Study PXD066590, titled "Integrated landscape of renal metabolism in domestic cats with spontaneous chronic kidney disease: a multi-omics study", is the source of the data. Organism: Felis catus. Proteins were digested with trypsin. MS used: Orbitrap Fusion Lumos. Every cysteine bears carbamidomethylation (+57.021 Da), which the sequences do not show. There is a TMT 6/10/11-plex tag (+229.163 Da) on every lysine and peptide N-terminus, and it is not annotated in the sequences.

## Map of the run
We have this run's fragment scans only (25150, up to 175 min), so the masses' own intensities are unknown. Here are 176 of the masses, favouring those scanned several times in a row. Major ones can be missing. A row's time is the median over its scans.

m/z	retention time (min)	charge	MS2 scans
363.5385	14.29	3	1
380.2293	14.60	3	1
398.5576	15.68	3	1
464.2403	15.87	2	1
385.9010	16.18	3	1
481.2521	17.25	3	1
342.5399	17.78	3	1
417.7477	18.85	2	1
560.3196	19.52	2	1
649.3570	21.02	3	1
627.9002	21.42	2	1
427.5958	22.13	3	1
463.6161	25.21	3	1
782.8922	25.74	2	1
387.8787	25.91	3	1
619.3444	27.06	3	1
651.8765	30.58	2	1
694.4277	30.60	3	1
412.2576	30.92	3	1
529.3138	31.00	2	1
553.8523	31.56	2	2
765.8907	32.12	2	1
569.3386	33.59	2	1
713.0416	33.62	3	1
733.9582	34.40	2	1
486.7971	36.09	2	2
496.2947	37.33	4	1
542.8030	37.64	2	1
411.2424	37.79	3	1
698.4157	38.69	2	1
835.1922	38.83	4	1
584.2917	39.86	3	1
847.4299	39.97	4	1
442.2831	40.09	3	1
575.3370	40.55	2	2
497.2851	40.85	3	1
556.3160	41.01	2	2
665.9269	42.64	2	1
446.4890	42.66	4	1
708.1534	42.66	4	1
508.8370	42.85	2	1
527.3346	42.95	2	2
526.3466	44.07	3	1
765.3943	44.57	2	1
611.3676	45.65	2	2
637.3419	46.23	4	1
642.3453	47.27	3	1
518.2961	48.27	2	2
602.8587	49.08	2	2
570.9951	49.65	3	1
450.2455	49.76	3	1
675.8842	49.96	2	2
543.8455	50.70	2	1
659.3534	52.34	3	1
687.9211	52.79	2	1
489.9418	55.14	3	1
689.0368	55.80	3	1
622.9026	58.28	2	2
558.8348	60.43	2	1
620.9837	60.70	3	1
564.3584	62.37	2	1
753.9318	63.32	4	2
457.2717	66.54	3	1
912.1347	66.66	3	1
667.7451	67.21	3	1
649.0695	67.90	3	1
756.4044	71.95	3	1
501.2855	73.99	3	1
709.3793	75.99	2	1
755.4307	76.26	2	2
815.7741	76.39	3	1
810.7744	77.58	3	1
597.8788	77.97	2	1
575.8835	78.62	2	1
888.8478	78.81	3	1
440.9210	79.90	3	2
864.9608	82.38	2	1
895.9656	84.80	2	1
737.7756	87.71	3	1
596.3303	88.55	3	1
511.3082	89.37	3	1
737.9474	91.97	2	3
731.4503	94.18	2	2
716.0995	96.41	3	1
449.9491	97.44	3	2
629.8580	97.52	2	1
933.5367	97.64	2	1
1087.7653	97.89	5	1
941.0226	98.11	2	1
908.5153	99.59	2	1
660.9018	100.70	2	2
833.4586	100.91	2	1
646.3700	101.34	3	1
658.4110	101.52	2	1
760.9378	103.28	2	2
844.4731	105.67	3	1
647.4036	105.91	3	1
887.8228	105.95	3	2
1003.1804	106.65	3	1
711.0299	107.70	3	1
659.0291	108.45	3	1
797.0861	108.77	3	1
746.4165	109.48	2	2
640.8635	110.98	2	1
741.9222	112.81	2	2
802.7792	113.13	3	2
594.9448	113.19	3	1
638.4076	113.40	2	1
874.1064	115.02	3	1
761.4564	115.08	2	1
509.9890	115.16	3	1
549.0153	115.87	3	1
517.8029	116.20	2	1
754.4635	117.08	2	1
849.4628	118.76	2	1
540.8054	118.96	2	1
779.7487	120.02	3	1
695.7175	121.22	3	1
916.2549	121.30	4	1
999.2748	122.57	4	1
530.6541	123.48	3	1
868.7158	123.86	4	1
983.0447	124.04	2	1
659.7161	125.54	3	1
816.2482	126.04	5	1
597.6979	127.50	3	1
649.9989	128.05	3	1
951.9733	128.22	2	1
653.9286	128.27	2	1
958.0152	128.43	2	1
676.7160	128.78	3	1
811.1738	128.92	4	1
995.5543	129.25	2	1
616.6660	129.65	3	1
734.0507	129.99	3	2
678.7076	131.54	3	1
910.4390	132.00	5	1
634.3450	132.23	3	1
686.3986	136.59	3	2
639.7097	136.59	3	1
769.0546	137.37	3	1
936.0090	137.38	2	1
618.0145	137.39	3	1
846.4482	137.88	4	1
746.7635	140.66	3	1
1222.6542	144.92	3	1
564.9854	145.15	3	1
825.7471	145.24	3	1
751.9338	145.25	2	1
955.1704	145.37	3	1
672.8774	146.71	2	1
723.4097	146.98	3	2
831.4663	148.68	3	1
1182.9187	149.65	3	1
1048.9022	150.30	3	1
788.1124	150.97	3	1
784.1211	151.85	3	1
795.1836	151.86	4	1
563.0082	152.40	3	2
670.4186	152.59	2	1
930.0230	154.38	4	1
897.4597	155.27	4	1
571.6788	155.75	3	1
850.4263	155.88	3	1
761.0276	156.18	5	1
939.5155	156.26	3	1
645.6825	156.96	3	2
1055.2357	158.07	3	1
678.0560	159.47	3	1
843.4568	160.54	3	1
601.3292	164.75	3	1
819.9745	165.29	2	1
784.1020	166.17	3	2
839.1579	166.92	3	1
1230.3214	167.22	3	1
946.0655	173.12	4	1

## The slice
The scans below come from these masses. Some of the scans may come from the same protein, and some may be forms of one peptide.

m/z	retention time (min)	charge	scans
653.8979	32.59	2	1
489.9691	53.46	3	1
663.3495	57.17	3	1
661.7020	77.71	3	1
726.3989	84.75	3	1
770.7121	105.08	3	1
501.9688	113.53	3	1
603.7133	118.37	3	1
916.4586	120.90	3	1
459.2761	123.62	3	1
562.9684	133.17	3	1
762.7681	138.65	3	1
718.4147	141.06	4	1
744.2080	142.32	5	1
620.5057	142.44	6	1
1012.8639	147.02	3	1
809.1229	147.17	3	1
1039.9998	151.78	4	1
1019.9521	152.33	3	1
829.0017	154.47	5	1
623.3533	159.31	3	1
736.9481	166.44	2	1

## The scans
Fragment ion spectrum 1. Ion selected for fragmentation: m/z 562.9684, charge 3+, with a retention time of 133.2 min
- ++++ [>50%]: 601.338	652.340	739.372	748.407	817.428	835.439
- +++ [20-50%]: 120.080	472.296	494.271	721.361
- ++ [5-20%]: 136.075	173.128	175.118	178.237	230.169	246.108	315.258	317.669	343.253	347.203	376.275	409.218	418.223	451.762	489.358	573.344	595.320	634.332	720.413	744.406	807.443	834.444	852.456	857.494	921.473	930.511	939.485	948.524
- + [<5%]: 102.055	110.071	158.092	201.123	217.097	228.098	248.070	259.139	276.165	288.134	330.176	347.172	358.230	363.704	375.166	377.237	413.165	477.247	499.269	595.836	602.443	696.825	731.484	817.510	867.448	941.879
First choice: LEEFSLSGTFATR
Confidence: 99%
Source protein: CN hydrolase domain-containing protein (VNN1, A0ABI7XBF9)
Peak assignments: 175.118 -> y1+ | 276.165 -> y2+ | 347.203 -> y3+ | 494.271 -> y4+ | 595.320 -> y5+ | 652.340 -> y6+ | 739.372 -> y7+ | 852.456 -> y8+ | 939.485 -> y9+ | 343.253 -> b1+ | 472.296 -> b2+ | 601.338 -> b3+ | 748.407 -> b4+ | 835.439 -> b5+ | 948.524 -> b6+ | 158.092 -> y1-NH3+ | 259.139 -> y2-NH3+ | 330.176 -> y3-NH3+ | 477.247 -> y4-NH3+ | 634.332 -> y6-H2O+ | 317.669 -> y6-H2O++ | 721.361 -> y7-H2O+ | 834.444 -> y8-H2O+ | 418.223 -> y8-NH3++ | 921.473 -> y9-H2O+ | 817.428 -> b5-H2O+ | 930.511 -> b6-H2O+ | 315.258 -> a1+ | 573.344 -> a3+ | 720.413 -> a4+ | 807.443 -> a5+ | 173.128 -> int(SL-CO) | 201.123 -> int(SL) | 228.098 -> int(SGT-H2O) | 246.108 -> int(SGT) | 102.055 -> immonium E | 120.080 -> immonium F | 230.169 -> intact tag

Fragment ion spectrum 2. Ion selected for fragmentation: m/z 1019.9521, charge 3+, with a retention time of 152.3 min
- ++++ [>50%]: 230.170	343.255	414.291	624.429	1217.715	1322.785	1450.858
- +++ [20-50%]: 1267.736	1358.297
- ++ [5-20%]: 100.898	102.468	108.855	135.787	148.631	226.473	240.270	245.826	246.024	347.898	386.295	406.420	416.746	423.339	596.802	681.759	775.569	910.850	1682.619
First choice: LAPIPETQAVAIKEIAIQTNLLPR
Confidence: 60%
Source protein: Podocalyxin (PODXL, A0ABI7WQR9), if the peptide is right
Peak assignments: 1267.736 -> y11+ | 1217.715 -> y20++ | 1322.785 -> y22++ | 1358.297 -> y23++ | 343.255 -> b1+ | 414.291 -> b2+ | 624.429 -> b4+ | 386.295 -> a2+ | 230.170 -> intact tag

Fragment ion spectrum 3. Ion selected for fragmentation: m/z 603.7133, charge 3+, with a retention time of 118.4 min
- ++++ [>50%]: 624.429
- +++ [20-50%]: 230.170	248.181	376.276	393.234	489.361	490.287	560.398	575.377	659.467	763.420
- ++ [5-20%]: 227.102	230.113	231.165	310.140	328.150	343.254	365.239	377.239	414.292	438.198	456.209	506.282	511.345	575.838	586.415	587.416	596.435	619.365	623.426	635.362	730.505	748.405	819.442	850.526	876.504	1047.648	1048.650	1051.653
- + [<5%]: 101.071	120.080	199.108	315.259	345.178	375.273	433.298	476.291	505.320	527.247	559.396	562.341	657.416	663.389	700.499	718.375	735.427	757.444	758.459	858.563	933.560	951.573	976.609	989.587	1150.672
First choice: LAPIPETQAVAIK
Confidence: 99%
Source protein: Podocalyxin (PODXL, A0ABI7WQR9)
Peak assignments: 376.276 -> y1+ | 489.361 -> y2+ | 560.398 -> y3+ | 659.467 -> y4+ | 730.505 -> y5+ | 858.563 -> y6+ | 343.254 -> b1+ | 414.292 -> b2+ | 511.345 -> b3+ | 624.429 -> b4+ | 850.526 -> b6+ | 951.573 -> b7+ | 1150.672 -> b9+ | 933.560 -> b7-H2O+ | 315.259 -> a1+ | 596.435 -> a4+ | 199.108 -> int(PE-CO) | 227.102 -> int(PE) | 230.113 -> int(TQ) | 310.140 -> int(PET-H2O) | 328.150 -> int(PET) | 456.209 -> int(PETQ) | 527.247 -> int(PETQA) | 101.071 -> immonium Q | 230.170 -> intact tag

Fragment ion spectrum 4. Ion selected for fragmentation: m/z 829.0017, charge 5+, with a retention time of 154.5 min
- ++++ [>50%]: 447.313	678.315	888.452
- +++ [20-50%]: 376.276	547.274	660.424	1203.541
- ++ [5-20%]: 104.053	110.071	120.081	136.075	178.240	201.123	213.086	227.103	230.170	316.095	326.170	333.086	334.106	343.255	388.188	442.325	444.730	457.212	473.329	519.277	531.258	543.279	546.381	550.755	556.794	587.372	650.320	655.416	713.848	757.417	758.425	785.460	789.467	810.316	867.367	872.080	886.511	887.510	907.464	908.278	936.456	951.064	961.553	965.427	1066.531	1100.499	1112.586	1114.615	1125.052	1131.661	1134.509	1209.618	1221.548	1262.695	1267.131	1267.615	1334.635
First choice: MGEMPLMDSILCDGLTDAFHNYHMGITAENVAK picked at isotope +1
Confidence: 98%
Source protein: Acetyl-CoA acetyltransferase 2 (HMGCLL1, A0ABI7Z4M2)
Peak assignments: 376.276 -> y1+ | 447.313 -> y2+ | 546.381 -> y3+ | 660.424 -> y4+ | 789.467 -> y5+ | 961.553 -> y7+ | 1131.661 -> y9+ | 1262.695 -> y10+ | 907.464 -> y14++ | 1209.618 -> y20++ | 1267.131 -> y21++ | 547.274 -> b3+ | 678.315 -> b4+ | 888.452 -> b6+ | 1134.509 -> b8+ | 1221.548 -> b9+ | 1334.635 -> b10+ | 1203.541 -> b9-H2O+ | 519.277 -> a3+ | 650.320 -> a4+ | 201.123 -> int(SI) | 316.095 -> int(MDS-H2O) | 333.086 -> int(CDG) | 334.106 -> int(MDS) | 457.212 -> int(PLMD) | 104.053 -> immonium M | 110.071 -> immonium H | 120.081 -> immonium F | 136.075 -> immonium Y | 230.170 -> intact tag

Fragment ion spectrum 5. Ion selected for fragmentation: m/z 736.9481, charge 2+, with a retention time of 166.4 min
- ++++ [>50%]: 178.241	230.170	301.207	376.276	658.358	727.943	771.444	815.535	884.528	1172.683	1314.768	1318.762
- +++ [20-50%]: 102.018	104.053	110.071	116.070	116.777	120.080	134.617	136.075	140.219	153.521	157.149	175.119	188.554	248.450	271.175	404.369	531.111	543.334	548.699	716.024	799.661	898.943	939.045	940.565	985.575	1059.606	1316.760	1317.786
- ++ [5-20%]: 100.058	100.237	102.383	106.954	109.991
First choice: ALEDLLTSLLR
Confidence: 99%
Source protein: Maestro heat like repeat family member 1 (MROH1, A0ABI7VTE4)
Peak assignments: 175.119 -> y1+ | 815.535 -> y7+ | 1059.606 -> y9+ | 1172.683 -> y10+ | 301.207 -> b1+ | 543.334 -> b3+ | 658.358 -> b4+ | 771.444 -> b5+ | 884.528 -> b6+ | 985.575 -> b7+ | 271.175 -> y2-NH3+ | 727.943 -> p-H2O++ | 230.170 -> intact tag

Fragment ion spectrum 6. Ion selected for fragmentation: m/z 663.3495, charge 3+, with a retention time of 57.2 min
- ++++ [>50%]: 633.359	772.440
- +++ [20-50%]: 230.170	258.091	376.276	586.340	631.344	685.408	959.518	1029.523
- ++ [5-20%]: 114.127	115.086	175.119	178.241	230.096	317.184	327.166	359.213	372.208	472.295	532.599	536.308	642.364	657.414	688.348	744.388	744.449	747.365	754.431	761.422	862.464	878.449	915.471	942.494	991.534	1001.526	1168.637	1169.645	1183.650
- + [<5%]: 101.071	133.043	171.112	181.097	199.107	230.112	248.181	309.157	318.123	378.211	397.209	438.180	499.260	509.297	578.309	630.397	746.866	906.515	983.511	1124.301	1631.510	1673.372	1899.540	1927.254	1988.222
First choice: ELNVSPCPTQPCK
Confidence: 99%
Source protein: NPC intracellular cholesterol transporter 2 (NPC2, M3X1L5)
Peak assignments: 376.276 -> y1+ | 536.308 -> y2+ | 633.359 -> y3+ | 317.184 -> y3++ | 761.422 -> y4+ | 862.464 -> y5+ | 959.518 -> y6+ | 359.213 -> b1+ | 472.295 -> b2+ | 586.340 -> b3+ | 685.408 -> b4+ | 772.440 -> b5+ | 1029.523 -> b7+ | 744.388 -> y4-NH3+ | 942.494 -> y6-NH3+ | 754.431 -> b5-H2O+ | 657.414 -> a4+ | 744.449 -> a5+ | 1001.526 -> a7+ | 171.112 -> int(PT-CO) | 181.097 -> int(PT-H2O) | 199.107 -> int(PT) | 230.096 -> int(PC-CO) | 230.112 -> int(TQ) | 258.091 -> int(PC) | 309.157 -> int(PTQ-H2O) | 327.166 -> int(PTQ) | 101.071 -> immonium Q | 133.043 -> immonium C(cam) | 230.170 -> intact tag

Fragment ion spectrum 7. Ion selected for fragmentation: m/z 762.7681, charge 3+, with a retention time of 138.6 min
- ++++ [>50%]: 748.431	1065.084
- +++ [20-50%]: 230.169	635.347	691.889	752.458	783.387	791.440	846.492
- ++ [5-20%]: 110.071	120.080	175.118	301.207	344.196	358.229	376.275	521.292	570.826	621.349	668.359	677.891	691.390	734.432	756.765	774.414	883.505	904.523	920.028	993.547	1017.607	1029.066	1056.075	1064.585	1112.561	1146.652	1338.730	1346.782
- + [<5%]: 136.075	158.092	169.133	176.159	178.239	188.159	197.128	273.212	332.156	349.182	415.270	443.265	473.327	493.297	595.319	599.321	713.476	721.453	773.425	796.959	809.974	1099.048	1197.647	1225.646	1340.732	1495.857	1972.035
First choice: AGYFDKEIIPVFVSSR
Confidence: 99%
Source protein: Acetyl-CoA acetyltransferase 2 (HMGCLL1, A0ABI7Z4M2)
Peak assignments: 175.118 -> y1+ | 349.182 -> y3+ | 595.319 -> y5+ | 791.440 -> y7+ | 904.523 -> y8+ | 1017.607 -> y9+ | 1146.652 -> y10+ | 752.458 -> y11++ | 809.974 -> y12++ | 883.505 -> y13++ | 993.547 -> y15++ | 301.207 -> b1+ | 358.229 -> b2+ | 521.292 -> b3+ | 668.359 -> b4+ | 783.387 -> b5+ | 570.826 -> b6++ | 635.347 -> b7++ | 691.889 -> b8++ | 1495.857 -> b9+ | 748.431 -> b9++ | 796.959 -> b10++ | 846.492 -> b11++ | 920.028 -> b12++ | 158.092 -> y1-NH3+ | 332.156 -> y3-NH3+ | 773.425 -> y7-H2O+ | 774.414 -> y7-NH3+ | 273.212 -> a1+ | 493.297 -> a3+ | 756.765 -> p-H2O+++ | 169.133 -> int(PV-CO) | 197.128 -> int(PV) | 344.196 -> int(PVF) | 443.265 -> int(PVFV) | 713.476 -> int(KEII) | 120.080 -> immonium F | 136.075 -> immonium Y | 230.169 -> intact tag

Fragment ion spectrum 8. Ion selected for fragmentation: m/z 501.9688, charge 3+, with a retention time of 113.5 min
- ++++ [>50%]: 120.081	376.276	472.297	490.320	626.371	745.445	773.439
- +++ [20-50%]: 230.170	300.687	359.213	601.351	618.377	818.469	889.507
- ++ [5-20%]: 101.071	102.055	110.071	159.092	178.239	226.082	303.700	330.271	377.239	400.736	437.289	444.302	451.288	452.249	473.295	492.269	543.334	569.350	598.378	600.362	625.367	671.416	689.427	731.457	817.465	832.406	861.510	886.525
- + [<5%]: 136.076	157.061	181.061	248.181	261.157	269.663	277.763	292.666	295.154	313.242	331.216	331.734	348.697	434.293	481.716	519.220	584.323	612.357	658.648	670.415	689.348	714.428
First choice: ELPGFLQNK
Confidence: 99%
Source protein: EF-hand domain-containing protein (S100P, A0ABI7YZV3)
Peak assignments: 376.276 -> y1+ | 490.320 -> y2+ | 618.377 -> y3+ | 731.457 -> y4+ | 359.213 -> b1+ | 472.297 -> b2+ | 569.350 -> b3+ | 626.371 -> b4+ | 773.439 -> b5+ | 886.525 -> b6+ | 473.295 -> y2-NH3+ | 601.351 -> y3-NH3+ | 714.428 -> y4-NH3+ | 861.510 -> y5-NH3+ | 331.216 -> a1+ | 444.302 -> a2+ | 598.378 -> a4+ | 745.445 -> a5+ | 101.071 -> immonium Q | 102.055 -> immonium E | 120.081 -> immonium F | 230.170 -> intact tag

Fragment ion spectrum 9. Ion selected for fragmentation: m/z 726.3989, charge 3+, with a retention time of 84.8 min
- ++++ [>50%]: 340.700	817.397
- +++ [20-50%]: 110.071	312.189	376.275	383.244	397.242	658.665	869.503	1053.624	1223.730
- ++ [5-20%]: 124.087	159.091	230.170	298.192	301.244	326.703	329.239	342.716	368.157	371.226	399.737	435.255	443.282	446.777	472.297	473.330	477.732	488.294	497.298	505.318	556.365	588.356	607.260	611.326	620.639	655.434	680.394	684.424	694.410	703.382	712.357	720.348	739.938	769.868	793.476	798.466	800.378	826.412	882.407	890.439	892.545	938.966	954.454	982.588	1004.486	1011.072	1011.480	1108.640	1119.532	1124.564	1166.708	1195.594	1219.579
First choice: VNIQGGAIALGHPLGASGCR
Confidence: 99%
Source protein: Acetyl-CoA acetyltransferase 2 (HMGCLL1, A0ABI7Z4M2)
Peak assignments: 607.260 -> y6+ | 720.348 -> y7+ | 817.397 -> y8+ | 954.454 -> y9+ | 477.732 -> y9++ | 1011.480 -> y10+ | 1124.564 -> y11+ | 1195.594 -> y12+ | 329.239 -> b1+ | 443.282 -> b2+ | 556.365 -> b3+ | 684.424 -> b4+ | 798.466 -> b6+ | 869.503 -> b7+ | 982.588 -> b8+ | 1053.624 -> b9+ | 1166.708 -> b10+ | 1223.730 -> b11+ | 800.378 -> y8-NH3+ | 301.244 -> a1+ | 110.071 -> immonium H | 230.170 -> intact tag

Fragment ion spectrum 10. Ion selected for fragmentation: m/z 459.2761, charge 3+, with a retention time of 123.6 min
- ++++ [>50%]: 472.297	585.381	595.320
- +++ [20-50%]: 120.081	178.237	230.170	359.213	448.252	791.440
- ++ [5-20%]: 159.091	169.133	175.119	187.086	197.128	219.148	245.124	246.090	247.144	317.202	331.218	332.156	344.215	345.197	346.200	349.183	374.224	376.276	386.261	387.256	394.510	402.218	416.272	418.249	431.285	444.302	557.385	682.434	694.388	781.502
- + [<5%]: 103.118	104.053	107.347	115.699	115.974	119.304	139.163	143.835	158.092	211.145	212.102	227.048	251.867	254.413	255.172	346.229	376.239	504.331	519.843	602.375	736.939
Relative to scan 7, this peptide measures about 910.48 Da lighter. Recurring here: scan 7's y1+, y3+, y5+ and y7+. Shifted by that mass: that scan's b9+ to 585.381 (b3+ here).
First choice: EIIPVFVSSR
Confidence: 99%
Source protein: Acetyl-CoA acetyltransferase 2 (HMGCLL1, A0ABI7Z4M2)
Peak assignments: 175.119 -> y1+ | 349.183 -> y3+ | 448.252 -> y4+ | 595.320 -> y5+ | 694.388 -> y6+ | 791.440 -> y7+ | 359.213 -> b1+ | 472.297 -> b2+ | 585.381 -> b3+ | 682.434 -> b4+ | 781.502 -> b5+ | 158.092 -> y1-NH3+ | 245.124 -> y2-NH3+ | 332.156 -> y3-NH3+ | 331.218 -> a1+ | 444.302 -> a2+ | 557.385 -> a3+ | 169.133 -> int(PV-CO) | 197.128 -> int(PV) | 211.145 -> int(IP) | 219.148 -> int(VF-CO) | 247.144 -> int(VF) | 120.081 -> immonium F | 230.170 -> intact tag

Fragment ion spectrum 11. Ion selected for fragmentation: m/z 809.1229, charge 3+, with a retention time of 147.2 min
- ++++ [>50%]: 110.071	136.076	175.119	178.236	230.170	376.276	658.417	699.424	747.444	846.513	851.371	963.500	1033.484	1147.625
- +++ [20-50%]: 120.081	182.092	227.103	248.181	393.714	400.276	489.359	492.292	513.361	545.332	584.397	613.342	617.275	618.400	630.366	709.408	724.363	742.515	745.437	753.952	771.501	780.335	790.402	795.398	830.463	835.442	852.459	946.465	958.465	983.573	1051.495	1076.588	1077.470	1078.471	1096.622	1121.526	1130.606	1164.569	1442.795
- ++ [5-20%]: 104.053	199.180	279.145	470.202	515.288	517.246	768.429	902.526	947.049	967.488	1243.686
First choice: GILADMQATLAQHVEEIK
Confidence: 99%
Source protein: Multimerin 2 (MMRN2, A0ABI7WMI4)
Peak assignments: 376.276 -> y1+ | 489.359 -> y2+ | 618.400 -> y3+ | 747.444 -> y4+ | 846.513 -> y5+ | 983.573 -> y6+ | 492.292 -> y6++ | 400.276 -> b2+ | 513.361 -> b3+ | 584.397 -> b4+ | 699.424 -> b5+ | 830.463 -> b6+ | 1130.606 -> b9+ | 1243.686 -> b10+ | 1442.795 -> b12+ | 104.053 -> immonium M | 110.071 -> immonium H | 230.170 -> intact tag

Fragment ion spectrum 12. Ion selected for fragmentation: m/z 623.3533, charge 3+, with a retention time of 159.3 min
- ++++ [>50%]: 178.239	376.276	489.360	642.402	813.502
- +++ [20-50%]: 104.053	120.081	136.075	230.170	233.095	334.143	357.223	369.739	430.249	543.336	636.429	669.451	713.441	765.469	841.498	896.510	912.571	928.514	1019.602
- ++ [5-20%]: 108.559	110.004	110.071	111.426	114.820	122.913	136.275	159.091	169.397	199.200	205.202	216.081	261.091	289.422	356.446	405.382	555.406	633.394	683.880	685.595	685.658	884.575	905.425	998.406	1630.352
First choice: AELVAQMMEFIK
Confidence: 99%
Source protein: Maestro heat like repeat family member 1 (MROH1, A0ABI7VTE4)
Peak assignments: 376.276 -> y1+ | 489.360 -> y2+ | 636.429 -> y3+ | 765.469 -> y4+ | 896.510 -> y5+ | 430.249 -> b2+ | 543.336 -> b3+ | 642.402 -> b4+ | 713.441 -> b5+ | 841.498 -> b6+ | 813.502 -> a6+ | 233.095 -> int(ME-CO) | 261.091 -> int(ME) | 104.053 -> immonium M | 120.081 -> immonium F | 230.170 -> intact tag

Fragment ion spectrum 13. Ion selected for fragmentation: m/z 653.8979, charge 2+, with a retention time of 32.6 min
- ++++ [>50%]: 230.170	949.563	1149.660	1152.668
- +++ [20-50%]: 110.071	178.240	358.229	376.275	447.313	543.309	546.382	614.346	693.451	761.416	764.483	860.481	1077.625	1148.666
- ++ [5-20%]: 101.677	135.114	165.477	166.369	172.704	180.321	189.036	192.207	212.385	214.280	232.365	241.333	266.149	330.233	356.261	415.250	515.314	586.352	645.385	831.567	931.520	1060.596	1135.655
First choice: QGQAFVAK
Confidence: 99%
Source protein: Hexose-6-phosphate dehydrogenase/glucose 1-dehydrogenase (H6PD, A0ABI8AH70)
Peak assignments: 376.275 -> y1+ | 447.313 -> y2+ | 546.382 -> y3+ | 693.451 -> y4+ | 764.483 -> y5+ | 949.563 -> y7+ | 358.229 -> b1+ | 415.250 -> b2+ | 543.309 -> b3+ | 614.346 -> b4+ | 761.416 -> b5+ | 860.481 -> b6+ | 931.520 -> b7+ | 330.233 -> a1+ | 515.314 -> a3+ | 586.352 -> a4+ | 645.385 -> p-NH3++ | 230.170 -> intact tag

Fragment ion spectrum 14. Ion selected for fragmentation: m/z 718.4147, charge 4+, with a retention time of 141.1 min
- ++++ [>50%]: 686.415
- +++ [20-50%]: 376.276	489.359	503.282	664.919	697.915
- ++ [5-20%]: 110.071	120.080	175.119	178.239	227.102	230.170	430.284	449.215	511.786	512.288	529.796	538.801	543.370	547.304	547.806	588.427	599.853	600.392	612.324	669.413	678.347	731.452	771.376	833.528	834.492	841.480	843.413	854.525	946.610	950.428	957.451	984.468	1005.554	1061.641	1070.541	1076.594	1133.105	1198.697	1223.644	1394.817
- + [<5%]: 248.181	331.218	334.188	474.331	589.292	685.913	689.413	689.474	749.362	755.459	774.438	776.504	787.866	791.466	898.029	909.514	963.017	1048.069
First choice: TVIGSFNGALSTVPVHDLGSTVIK
Confidence: 99%
Source protein: Acetyl-CoA acetyltransferase 2 (HMGCLL1, A0ABI7Z4M2)
Peak assignments: 376.276 -> y1+ | 489.359 -> y2+ | 588.427 -> y3+ | 689.474 -> y4+ | 776.504 -> y5+ | 833.528 -> y6+ | 946.610 -> y7+ | 1061.641 -> y8+ | 1198.697 -> y9+ | 599.853 -> y9++ | 1394.817 -> y11+ | 697.915 -> y11++ | 841.480 -> y14++ | 898.029 -> y15++ | 331.218 -> b1+ | 430.284 -> b2+ | 543.370 -> b3+ | 600.392 -> b4+ | 834.492 -> b6+ | 1005.554 -> b8+ | 1076.594 -> b9+ | 963.017 -> b17++ | 1048.069 -> b19++ | 669.413 -> b5-H2O+ | 1133.105 -> b21-H2O++ | 334.188 -> int(PVH) | 449.215 -> int(PVHD) | 110.071 -> immonium H | 120.080 -> immonium F | 230.170 -> intact tag

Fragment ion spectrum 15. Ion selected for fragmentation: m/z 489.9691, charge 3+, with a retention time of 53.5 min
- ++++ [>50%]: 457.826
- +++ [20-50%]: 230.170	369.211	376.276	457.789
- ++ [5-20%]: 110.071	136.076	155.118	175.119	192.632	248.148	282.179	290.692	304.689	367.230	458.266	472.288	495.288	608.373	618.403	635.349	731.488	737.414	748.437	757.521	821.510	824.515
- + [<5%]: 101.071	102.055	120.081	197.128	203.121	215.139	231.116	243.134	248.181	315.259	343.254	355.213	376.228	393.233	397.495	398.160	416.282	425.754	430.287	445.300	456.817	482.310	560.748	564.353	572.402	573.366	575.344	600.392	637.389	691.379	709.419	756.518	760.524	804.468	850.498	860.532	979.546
First choice: HQLELELK
Confidence: 99%
Source protein: RUN domain-containing protein (RUFY3, A0ABI7X7X1)
Peak assignments: 376.276 -> y1+ | 618.403 -> y3+ | 731.488 -> y4+ | 860.532 -> y5+ | 367.230 -> b1+ | 495.288 -> b2+ | 248.148 -> b2++ | 608.373 -> b3+ | 304.689 -> b3++ | 737.414 -> b4+ | 369.211 -> b4++ | 850.498 -> b5+ | 425.754 -> b5++ | 979.546 -> b6+ | 600.392 -> y3-H2O+ | 709.419 -> a4+ | 101.071 -> immonium Q | 102.055 -> immonium E | 110.071 -> immonium H | 230.170 -> intact tag

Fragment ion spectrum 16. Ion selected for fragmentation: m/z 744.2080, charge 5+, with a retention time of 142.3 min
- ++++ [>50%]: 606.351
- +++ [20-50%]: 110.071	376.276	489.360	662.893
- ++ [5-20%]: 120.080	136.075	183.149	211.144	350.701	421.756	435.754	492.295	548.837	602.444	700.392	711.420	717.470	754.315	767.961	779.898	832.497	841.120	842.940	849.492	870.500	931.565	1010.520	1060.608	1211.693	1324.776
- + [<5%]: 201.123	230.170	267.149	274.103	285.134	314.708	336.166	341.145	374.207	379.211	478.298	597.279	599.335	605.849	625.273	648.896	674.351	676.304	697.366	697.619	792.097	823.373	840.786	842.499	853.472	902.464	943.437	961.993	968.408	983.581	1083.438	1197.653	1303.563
First choice: RAQDGIILDLPLYPTHPQDFHEVDDLIK
Confidence: 99%
Source protein: Phenazine biosynthesis like protein domain containing (PBLD, A0ABI7ZBV2)
Peak assignments: 376.276 -> y1+ | 489.360 -> y2+ | 602.444 -> y3+ | 717.470 -> y4+ | 832.497 -> y5+ | 931.565 -> y6+ | 1060.608 -> y7+ | 599.335 -> y8++ | 842.940 -> y12++ | 961.993 -> y14++ | 1010.520 -> y15++ | 700.392 -> b4+ | 350.701 -> b4++ | 379.211 -> b5++ | 870.500 -> b6+ | 435.754 -> b6++ | 983.581 -> b7+ | 492.295 -> b7++ | 548.837 -> b8++ | 1211.693 -> b9+ | 606.351 -> b9++ | 1324.776 -> b10+ | 662.893 -> b10++ | 711.420 -> b11++ | 767.961 -> b12++ | 849.492 -> b13++ | 840.786 -> b20+++ | 902.464 -> y13-H2O++ | 853.472 -> b6-NH3+ | 842.499 -> a6+ | 183.149 -> int(LP-CO) | 211.144 -> int(LP) | 285.134 -> int(FH) | 336.166 -> int(PTH) | 341.145 -> int(PQD) | 374.207 -> int(PLY) | 625.273 -> int(PQDFH) | 676.304 -> int(PTHPQD) | 754.315 -> int(PQDFHE) | 110.071 -> immonium H | 120.080 -> immonium F | 136.075 -> immonium Y | 230.170 -> intact tag | 841.120 -> b20+++ isotope

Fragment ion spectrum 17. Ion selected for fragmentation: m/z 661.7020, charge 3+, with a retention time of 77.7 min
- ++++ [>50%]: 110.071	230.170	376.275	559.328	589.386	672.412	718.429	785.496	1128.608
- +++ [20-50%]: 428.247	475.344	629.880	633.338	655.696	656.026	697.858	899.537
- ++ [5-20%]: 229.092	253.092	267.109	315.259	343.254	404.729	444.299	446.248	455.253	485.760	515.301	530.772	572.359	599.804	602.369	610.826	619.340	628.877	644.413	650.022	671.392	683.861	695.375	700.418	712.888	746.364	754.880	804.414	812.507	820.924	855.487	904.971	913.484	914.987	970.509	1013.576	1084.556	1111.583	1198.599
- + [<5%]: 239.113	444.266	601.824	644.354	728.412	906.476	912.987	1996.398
First choice: LTDIINNDHENVK
Confidence: 99%
Source protein: Glycerol-3-phosphate dehydrogenase [NAD(+)] (GPD1L, A0ABI7WYZ4)
Peak assignments: 376.275 -> y1+ | 475.344 -> y2+ | 589.386 -> y3+ | 718.429 -> y4+ | 855.487 -> y5+ | 428.247 -> y5++ | 970.509 -> y6+ | 485.760 -> y6++ | 1084.556 -> y7+ | 1198.599 -> y8+ | 599.804 -> y8++ | 712.888 -> y10++ | 820.924 -> y12++ | 343.254 -> b1+ | 444.299 -> b2+ | 559.328 -> b3+ | 672.412 -> b4+ | 785.496 -> b5+ | 899.537 -> b6+ | 1013.576 -> b7+ | 1128.608 -> b8+ | 633.338 -> b9++ | 697.858 -> b10++ | 754.880 -> b11++ | 804.414 -> b12++ | 572.359 -> y3-NH3+ | 700.418 -> y4-H2O+ | 1111.583 -> b8-NH3+ | 746.364 -> b11-NH3++ | 315.259 -> a1+ | 644.413 -> a4+ | 655.696 -> p-H2O+++ | 656.026 -> p-NH3+++ | 229.092 -> int(NN) | 239.113 -> int(HE-CO) | 253.092 -> int(DH) | 267.109 -> int(HE) | 110.071 -> immonium H | 230.170 -> intact tag

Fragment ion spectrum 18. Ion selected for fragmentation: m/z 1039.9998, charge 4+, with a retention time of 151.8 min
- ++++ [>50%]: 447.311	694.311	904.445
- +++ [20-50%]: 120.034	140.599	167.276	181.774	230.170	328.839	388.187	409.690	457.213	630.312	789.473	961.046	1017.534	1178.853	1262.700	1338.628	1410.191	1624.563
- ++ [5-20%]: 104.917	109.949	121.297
First choice: M(+15.99)GEMPLMDSILCDGLTDAFHNYHMGITAENVAK picked at isotope +1
Confidence: 35%
Not ruled out: MGEM(+15.99)PLMDSILCDGLTDAFHNYHMGITAENVAK picked at isotope +1, 25%
Source protein: Acetyl-CoA acetyltransferase 2 (HMGCLL1, A0ABI7Z4M2), if the peptide is right
Peak assignments (best match): 447.311 -> y2+ | 789.473 -> y5+ | 1262.700 -> y10+ | 694.311 -> b4+ | 904.445 -> b6+ | 1338.628 -> y22-NH3++ | 630.312 -> b4-CH4SO+ | 457.213 -> int(PLMD) | 230.170 -> intact tag

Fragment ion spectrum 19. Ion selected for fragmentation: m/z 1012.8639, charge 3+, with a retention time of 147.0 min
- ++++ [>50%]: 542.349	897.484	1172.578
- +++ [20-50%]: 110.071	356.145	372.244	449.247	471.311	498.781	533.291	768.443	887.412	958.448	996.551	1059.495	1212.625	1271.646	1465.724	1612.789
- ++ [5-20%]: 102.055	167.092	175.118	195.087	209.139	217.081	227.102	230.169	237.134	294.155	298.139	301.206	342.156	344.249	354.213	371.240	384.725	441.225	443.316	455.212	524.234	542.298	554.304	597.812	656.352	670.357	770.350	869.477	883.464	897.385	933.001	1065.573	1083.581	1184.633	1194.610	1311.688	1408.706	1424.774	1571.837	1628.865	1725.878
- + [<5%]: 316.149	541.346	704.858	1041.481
First choice: AAVAPEEVSEVIFGHVLTAGCGQNPVR
Confidence: 99%
Source protein: Acetyl-CoA acetyltransferase 2 (HMGCLL1, A0ABI7Z4M2)
Peak assignments: 175.118 -> y1+ | 371.240 -> y3+ | 670.357 -> y6+ | 887.412 -> y8+ | 958.448 -> y9+ | 1059.495 -> y10+ | 1172.578 -> y11+ | 1271.646 -> y12+ | 1408.706 -> y13+ | 704.858 -> y13++ | 1465.724 -> y14+ | 1612.789 -> y15+ | 1725.878 -> y16+ | 301.206 -> b1+ | 372.244 -> b2+ | 471.311 -> b3+ | 542.349 -> b4+ | 768.443 -> b6+ | 897.484 -> b7+ | 996.551 -> b8+ | 1083.581 -> b9+ | 1212.625 -> b10+ | 1311.688 -> b11+ | 1424.774 -> b12+ | 1571.837 -> b13+ | 1628.865 -> b14+ | 883.464 -> b15++ | 933.001 -> b16++ | 354.213 -> y3-NH3+ | 1041.481 -> y10-H2O+ | 1065.573 -> b9-H2O+ | 1194.610 -> b10-H2O+ | 344.249 -> a2+ | 443.316 -> a3+ | 1184.633 -> a10+ | 167.092 -> int(GH-CO) | 195.087 -> int(GH) | 209.139 -> int(HV-CO) | 217.081 -> int(SE) | 227.102 -> int(PE) | 237.134 -> int(HV) | 294.155 -> int(GHV) | 298.139 -> int(APE) | 316.149 -> int(EVS) | 342.156 -> int(FGH) | 356.145 -> int(PEE) | 441.225 -> int(FGHV) | 455.212 -> int(PEEV) | 102.055 -> immonium E | 110.071 -> immonium H | 230.169 -> intact tag

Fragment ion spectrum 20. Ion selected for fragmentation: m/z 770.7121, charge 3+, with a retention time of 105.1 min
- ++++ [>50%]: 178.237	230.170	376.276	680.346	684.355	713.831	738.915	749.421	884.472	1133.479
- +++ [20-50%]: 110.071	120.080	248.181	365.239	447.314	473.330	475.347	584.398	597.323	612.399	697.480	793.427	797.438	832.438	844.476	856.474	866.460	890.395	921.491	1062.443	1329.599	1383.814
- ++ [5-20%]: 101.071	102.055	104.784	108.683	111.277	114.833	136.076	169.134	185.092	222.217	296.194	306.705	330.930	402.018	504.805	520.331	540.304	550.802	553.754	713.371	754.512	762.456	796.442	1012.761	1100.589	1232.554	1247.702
First choice: YFGSLSPPVAGDSRPGGGSGES
Confidence: 99%
Source protein: Inosine triphosphate pyrophosphatase (ITPA, A0ABI8AJ92)
Peak assignments: 890.395 -> y10+ | 1062.443 -> y12+ | 1133.479 -> y13+ | 1232.554 -> y14+ | 1329.599 -> y15+ | 713.831 -> y16++ | 540.304 -> b2+ | 597.323 -> b3+ | 684.355 -> b4+ | 797.438 -> b5+ | 884.472 -> b6+ | 832.438 -> b14++ | 866.460 -> b6-H2O+ | 365.239 -> a1+ | 856.474 -> a6+ | 102.055 -> immonium E | 120.080 -> immonium F | 136.076 -> immonium Y | 230.170 -> intact tag

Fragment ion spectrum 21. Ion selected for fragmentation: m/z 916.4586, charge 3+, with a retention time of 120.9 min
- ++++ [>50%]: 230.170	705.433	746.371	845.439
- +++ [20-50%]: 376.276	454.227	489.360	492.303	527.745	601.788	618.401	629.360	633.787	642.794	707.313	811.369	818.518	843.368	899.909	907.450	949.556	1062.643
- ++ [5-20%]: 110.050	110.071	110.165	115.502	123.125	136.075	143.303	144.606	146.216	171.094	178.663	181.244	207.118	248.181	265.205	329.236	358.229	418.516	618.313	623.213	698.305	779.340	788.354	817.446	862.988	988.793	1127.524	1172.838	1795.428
First choice: VYHYDM(+15.99)ETESGQLMLSELK
Confidence: 99%
Source protein: CN hydrolase domain-containing protein (VNN1, A0ABI7XBF9)
Peak assignments: 376.276 -> y1+ | 489.360 -> y2+ | 618.401 -> y3+ | 705.433 -> y4+ | 818.518 -> y5+ | 949.556 -> y6+ | 1062.643 -> y7+ | 329.236 -> b1+ | 492.303 -> b2+ | 629.360 -> b3+ | 907.450 -> b5+ | 454.227 -> b5++ | 527.745 -> b6++ | 642.794 -> b8++ | 707.313 -> b9++ | 779.340 -> b11++ | 843.368 -> b12++ | 899.909 -> b13++ | 633.787 -> b8-H2O++ | 698.305 -> b9-H2O++ | 110.071 -> immonium H | 136.075 -> immonium Y | 230.170 -> intact tag

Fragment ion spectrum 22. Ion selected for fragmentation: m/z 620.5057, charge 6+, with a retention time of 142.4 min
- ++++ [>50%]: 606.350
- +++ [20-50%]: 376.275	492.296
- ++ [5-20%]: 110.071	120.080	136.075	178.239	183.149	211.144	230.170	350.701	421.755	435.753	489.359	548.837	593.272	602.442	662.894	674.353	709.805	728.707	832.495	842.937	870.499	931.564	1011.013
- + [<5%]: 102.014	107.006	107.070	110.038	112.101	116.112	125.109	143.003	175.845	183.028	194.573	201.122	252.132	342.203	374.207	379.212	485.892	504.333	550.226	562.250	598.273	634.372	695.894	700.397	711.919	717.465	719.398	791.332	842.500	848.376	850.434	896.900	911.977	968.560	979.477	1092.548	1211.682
First choice: RAQDGIILDLPLYPTHPQDFHEVDDLIK picked at isotope +1
Confidence: 55%
Not ruled out: RAQDGIILDLPLYPTHPQ(+0.98)DFHEVDDLIK, 25%
Source protein: Phenazine biosynthesis like protein domain containing (PBLD, A0ABI7ZBV2), if the peptide is right
Peak assignments (best match): 376.275 -> y1+ | 489.359 -> y2+ | 602.442 -> y3+ | 717.465 -> y4+ | 832.495 -> y5+ | 931.564 -> y6+ | 842.937 -> y12++ | 700.397 -> b4+ | 350.701 -> b4++ | 379.212 -> b5++ | 870.499 -> b6+ | 435.753 -> b6++ | 492.296 -> b7++ | 548.837 -> b8++ | 1211.682 -> b9+ | 606.350 -> b9++ | 662.894 -> b10++ | 842.500 -> a6+ | 183.149 -> int(LP-CO) | 211.144 -> int(LP) | 342.203 -> int(ILD) | 374.207 -> int(PLY) | 110.071 -> immonium H | 120.080 -> immonium F | 136.075 -> immonium Y | 230.170 -> intact tag

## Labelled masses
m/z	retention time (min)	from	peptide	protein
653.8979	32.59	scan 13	QGQAFVAK	H6PD
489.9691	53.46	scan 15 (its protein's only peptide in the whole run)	HQLELELK	RUFY3 (rests on one peptide)
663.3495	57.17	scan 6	ELNVSPCPTQPCK	NPC2
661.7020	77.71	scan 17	LTDIINNDHENVK	GPD1L
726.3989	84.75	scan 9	VNIQGGAIALGHPLGASGCR	HMGCLL1
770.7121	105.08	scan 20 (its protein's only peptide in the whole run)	YFGSLSPPVAGDSRPGGGSGES	ITPA (rests on one peptide)
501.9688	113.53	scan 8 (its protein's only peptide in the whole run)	ELPGFLQNK	S100P (rests on one peptide)
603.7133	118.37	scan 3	LAPIPETQAVAIK	PODXL
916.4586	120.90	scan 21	VYHYDM(+15.99)ETESGQLMLSELK	VNN1
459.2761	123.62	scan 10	EIIPVFVSSR	HMGCLL1
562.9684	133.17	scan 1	LEEFSLSGTFATR	VNN1
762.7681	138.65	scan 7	AGYFDKEIIPVFVSSR	HMGCLL1
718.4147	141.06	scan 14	TVIGSFNGALSTVPVHDLGSTVIK	HMGCLL1
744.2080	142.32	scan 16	RAQDGIILDLPLYPTHPQDFHEVDDLIK	PBLD
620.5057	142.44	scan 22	RAQDGIILDLPLYPTHPQDFHEVDDLIK picked at isotope +1 (uncertain)	PBLD, if the peptide is right
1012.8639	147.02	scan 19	AAVAPEEVSEVIFGHVLTAGCGQNPVR	HMGCLL1
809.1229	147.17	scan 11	GILADMQATLAQHVEEIK	MMRN2
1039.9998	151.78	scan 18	M(+15.99)GEMPLMDSILCDGLTDAFHNYHMGITAENVAK picked at isotope +1 (only a guess)	HMGCLL1, if the peptide is right
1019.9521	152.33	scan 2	LAPIPETQAVAIKEIAIQTNLLPR (uncertain)	PODXL, if the peptide is right
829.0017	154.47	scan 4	MGEMPLMDSILCDGLTDAFHNYHMGITAENVAK picked at isotope +1	HMGCLL1
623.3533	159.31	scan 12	AELVAQMMEFIK	MROH1
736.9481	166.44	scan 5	ALEDLLTSLLR	MROH1

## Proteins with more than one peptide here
- Scans 1 and 21: 2 peptides of CN hydrolase domain-containing protein (VNN1, A0ABI7XBF9). These scans cover residues 325-343 and 464-476 of its 538 residues.
- Scans 4, 7, 9, 10, 14 and 19: 6 peptides of Acetyl-CoA acetyltransferase 2 (HMGCLL1, A0ABI7Z4M2). These scans cover residues 135-158, 164-190, 256-288, 314-329 and 461-480 of its 516 residues. Scan 18 may belong here too.
- Scans 5 and 12: 2 peptides of Maestro heat like repeat family member 1 (MROH1, A0ABI7VTE4). These scans cover residues 818-829 and 898-908 of its 1640 residues.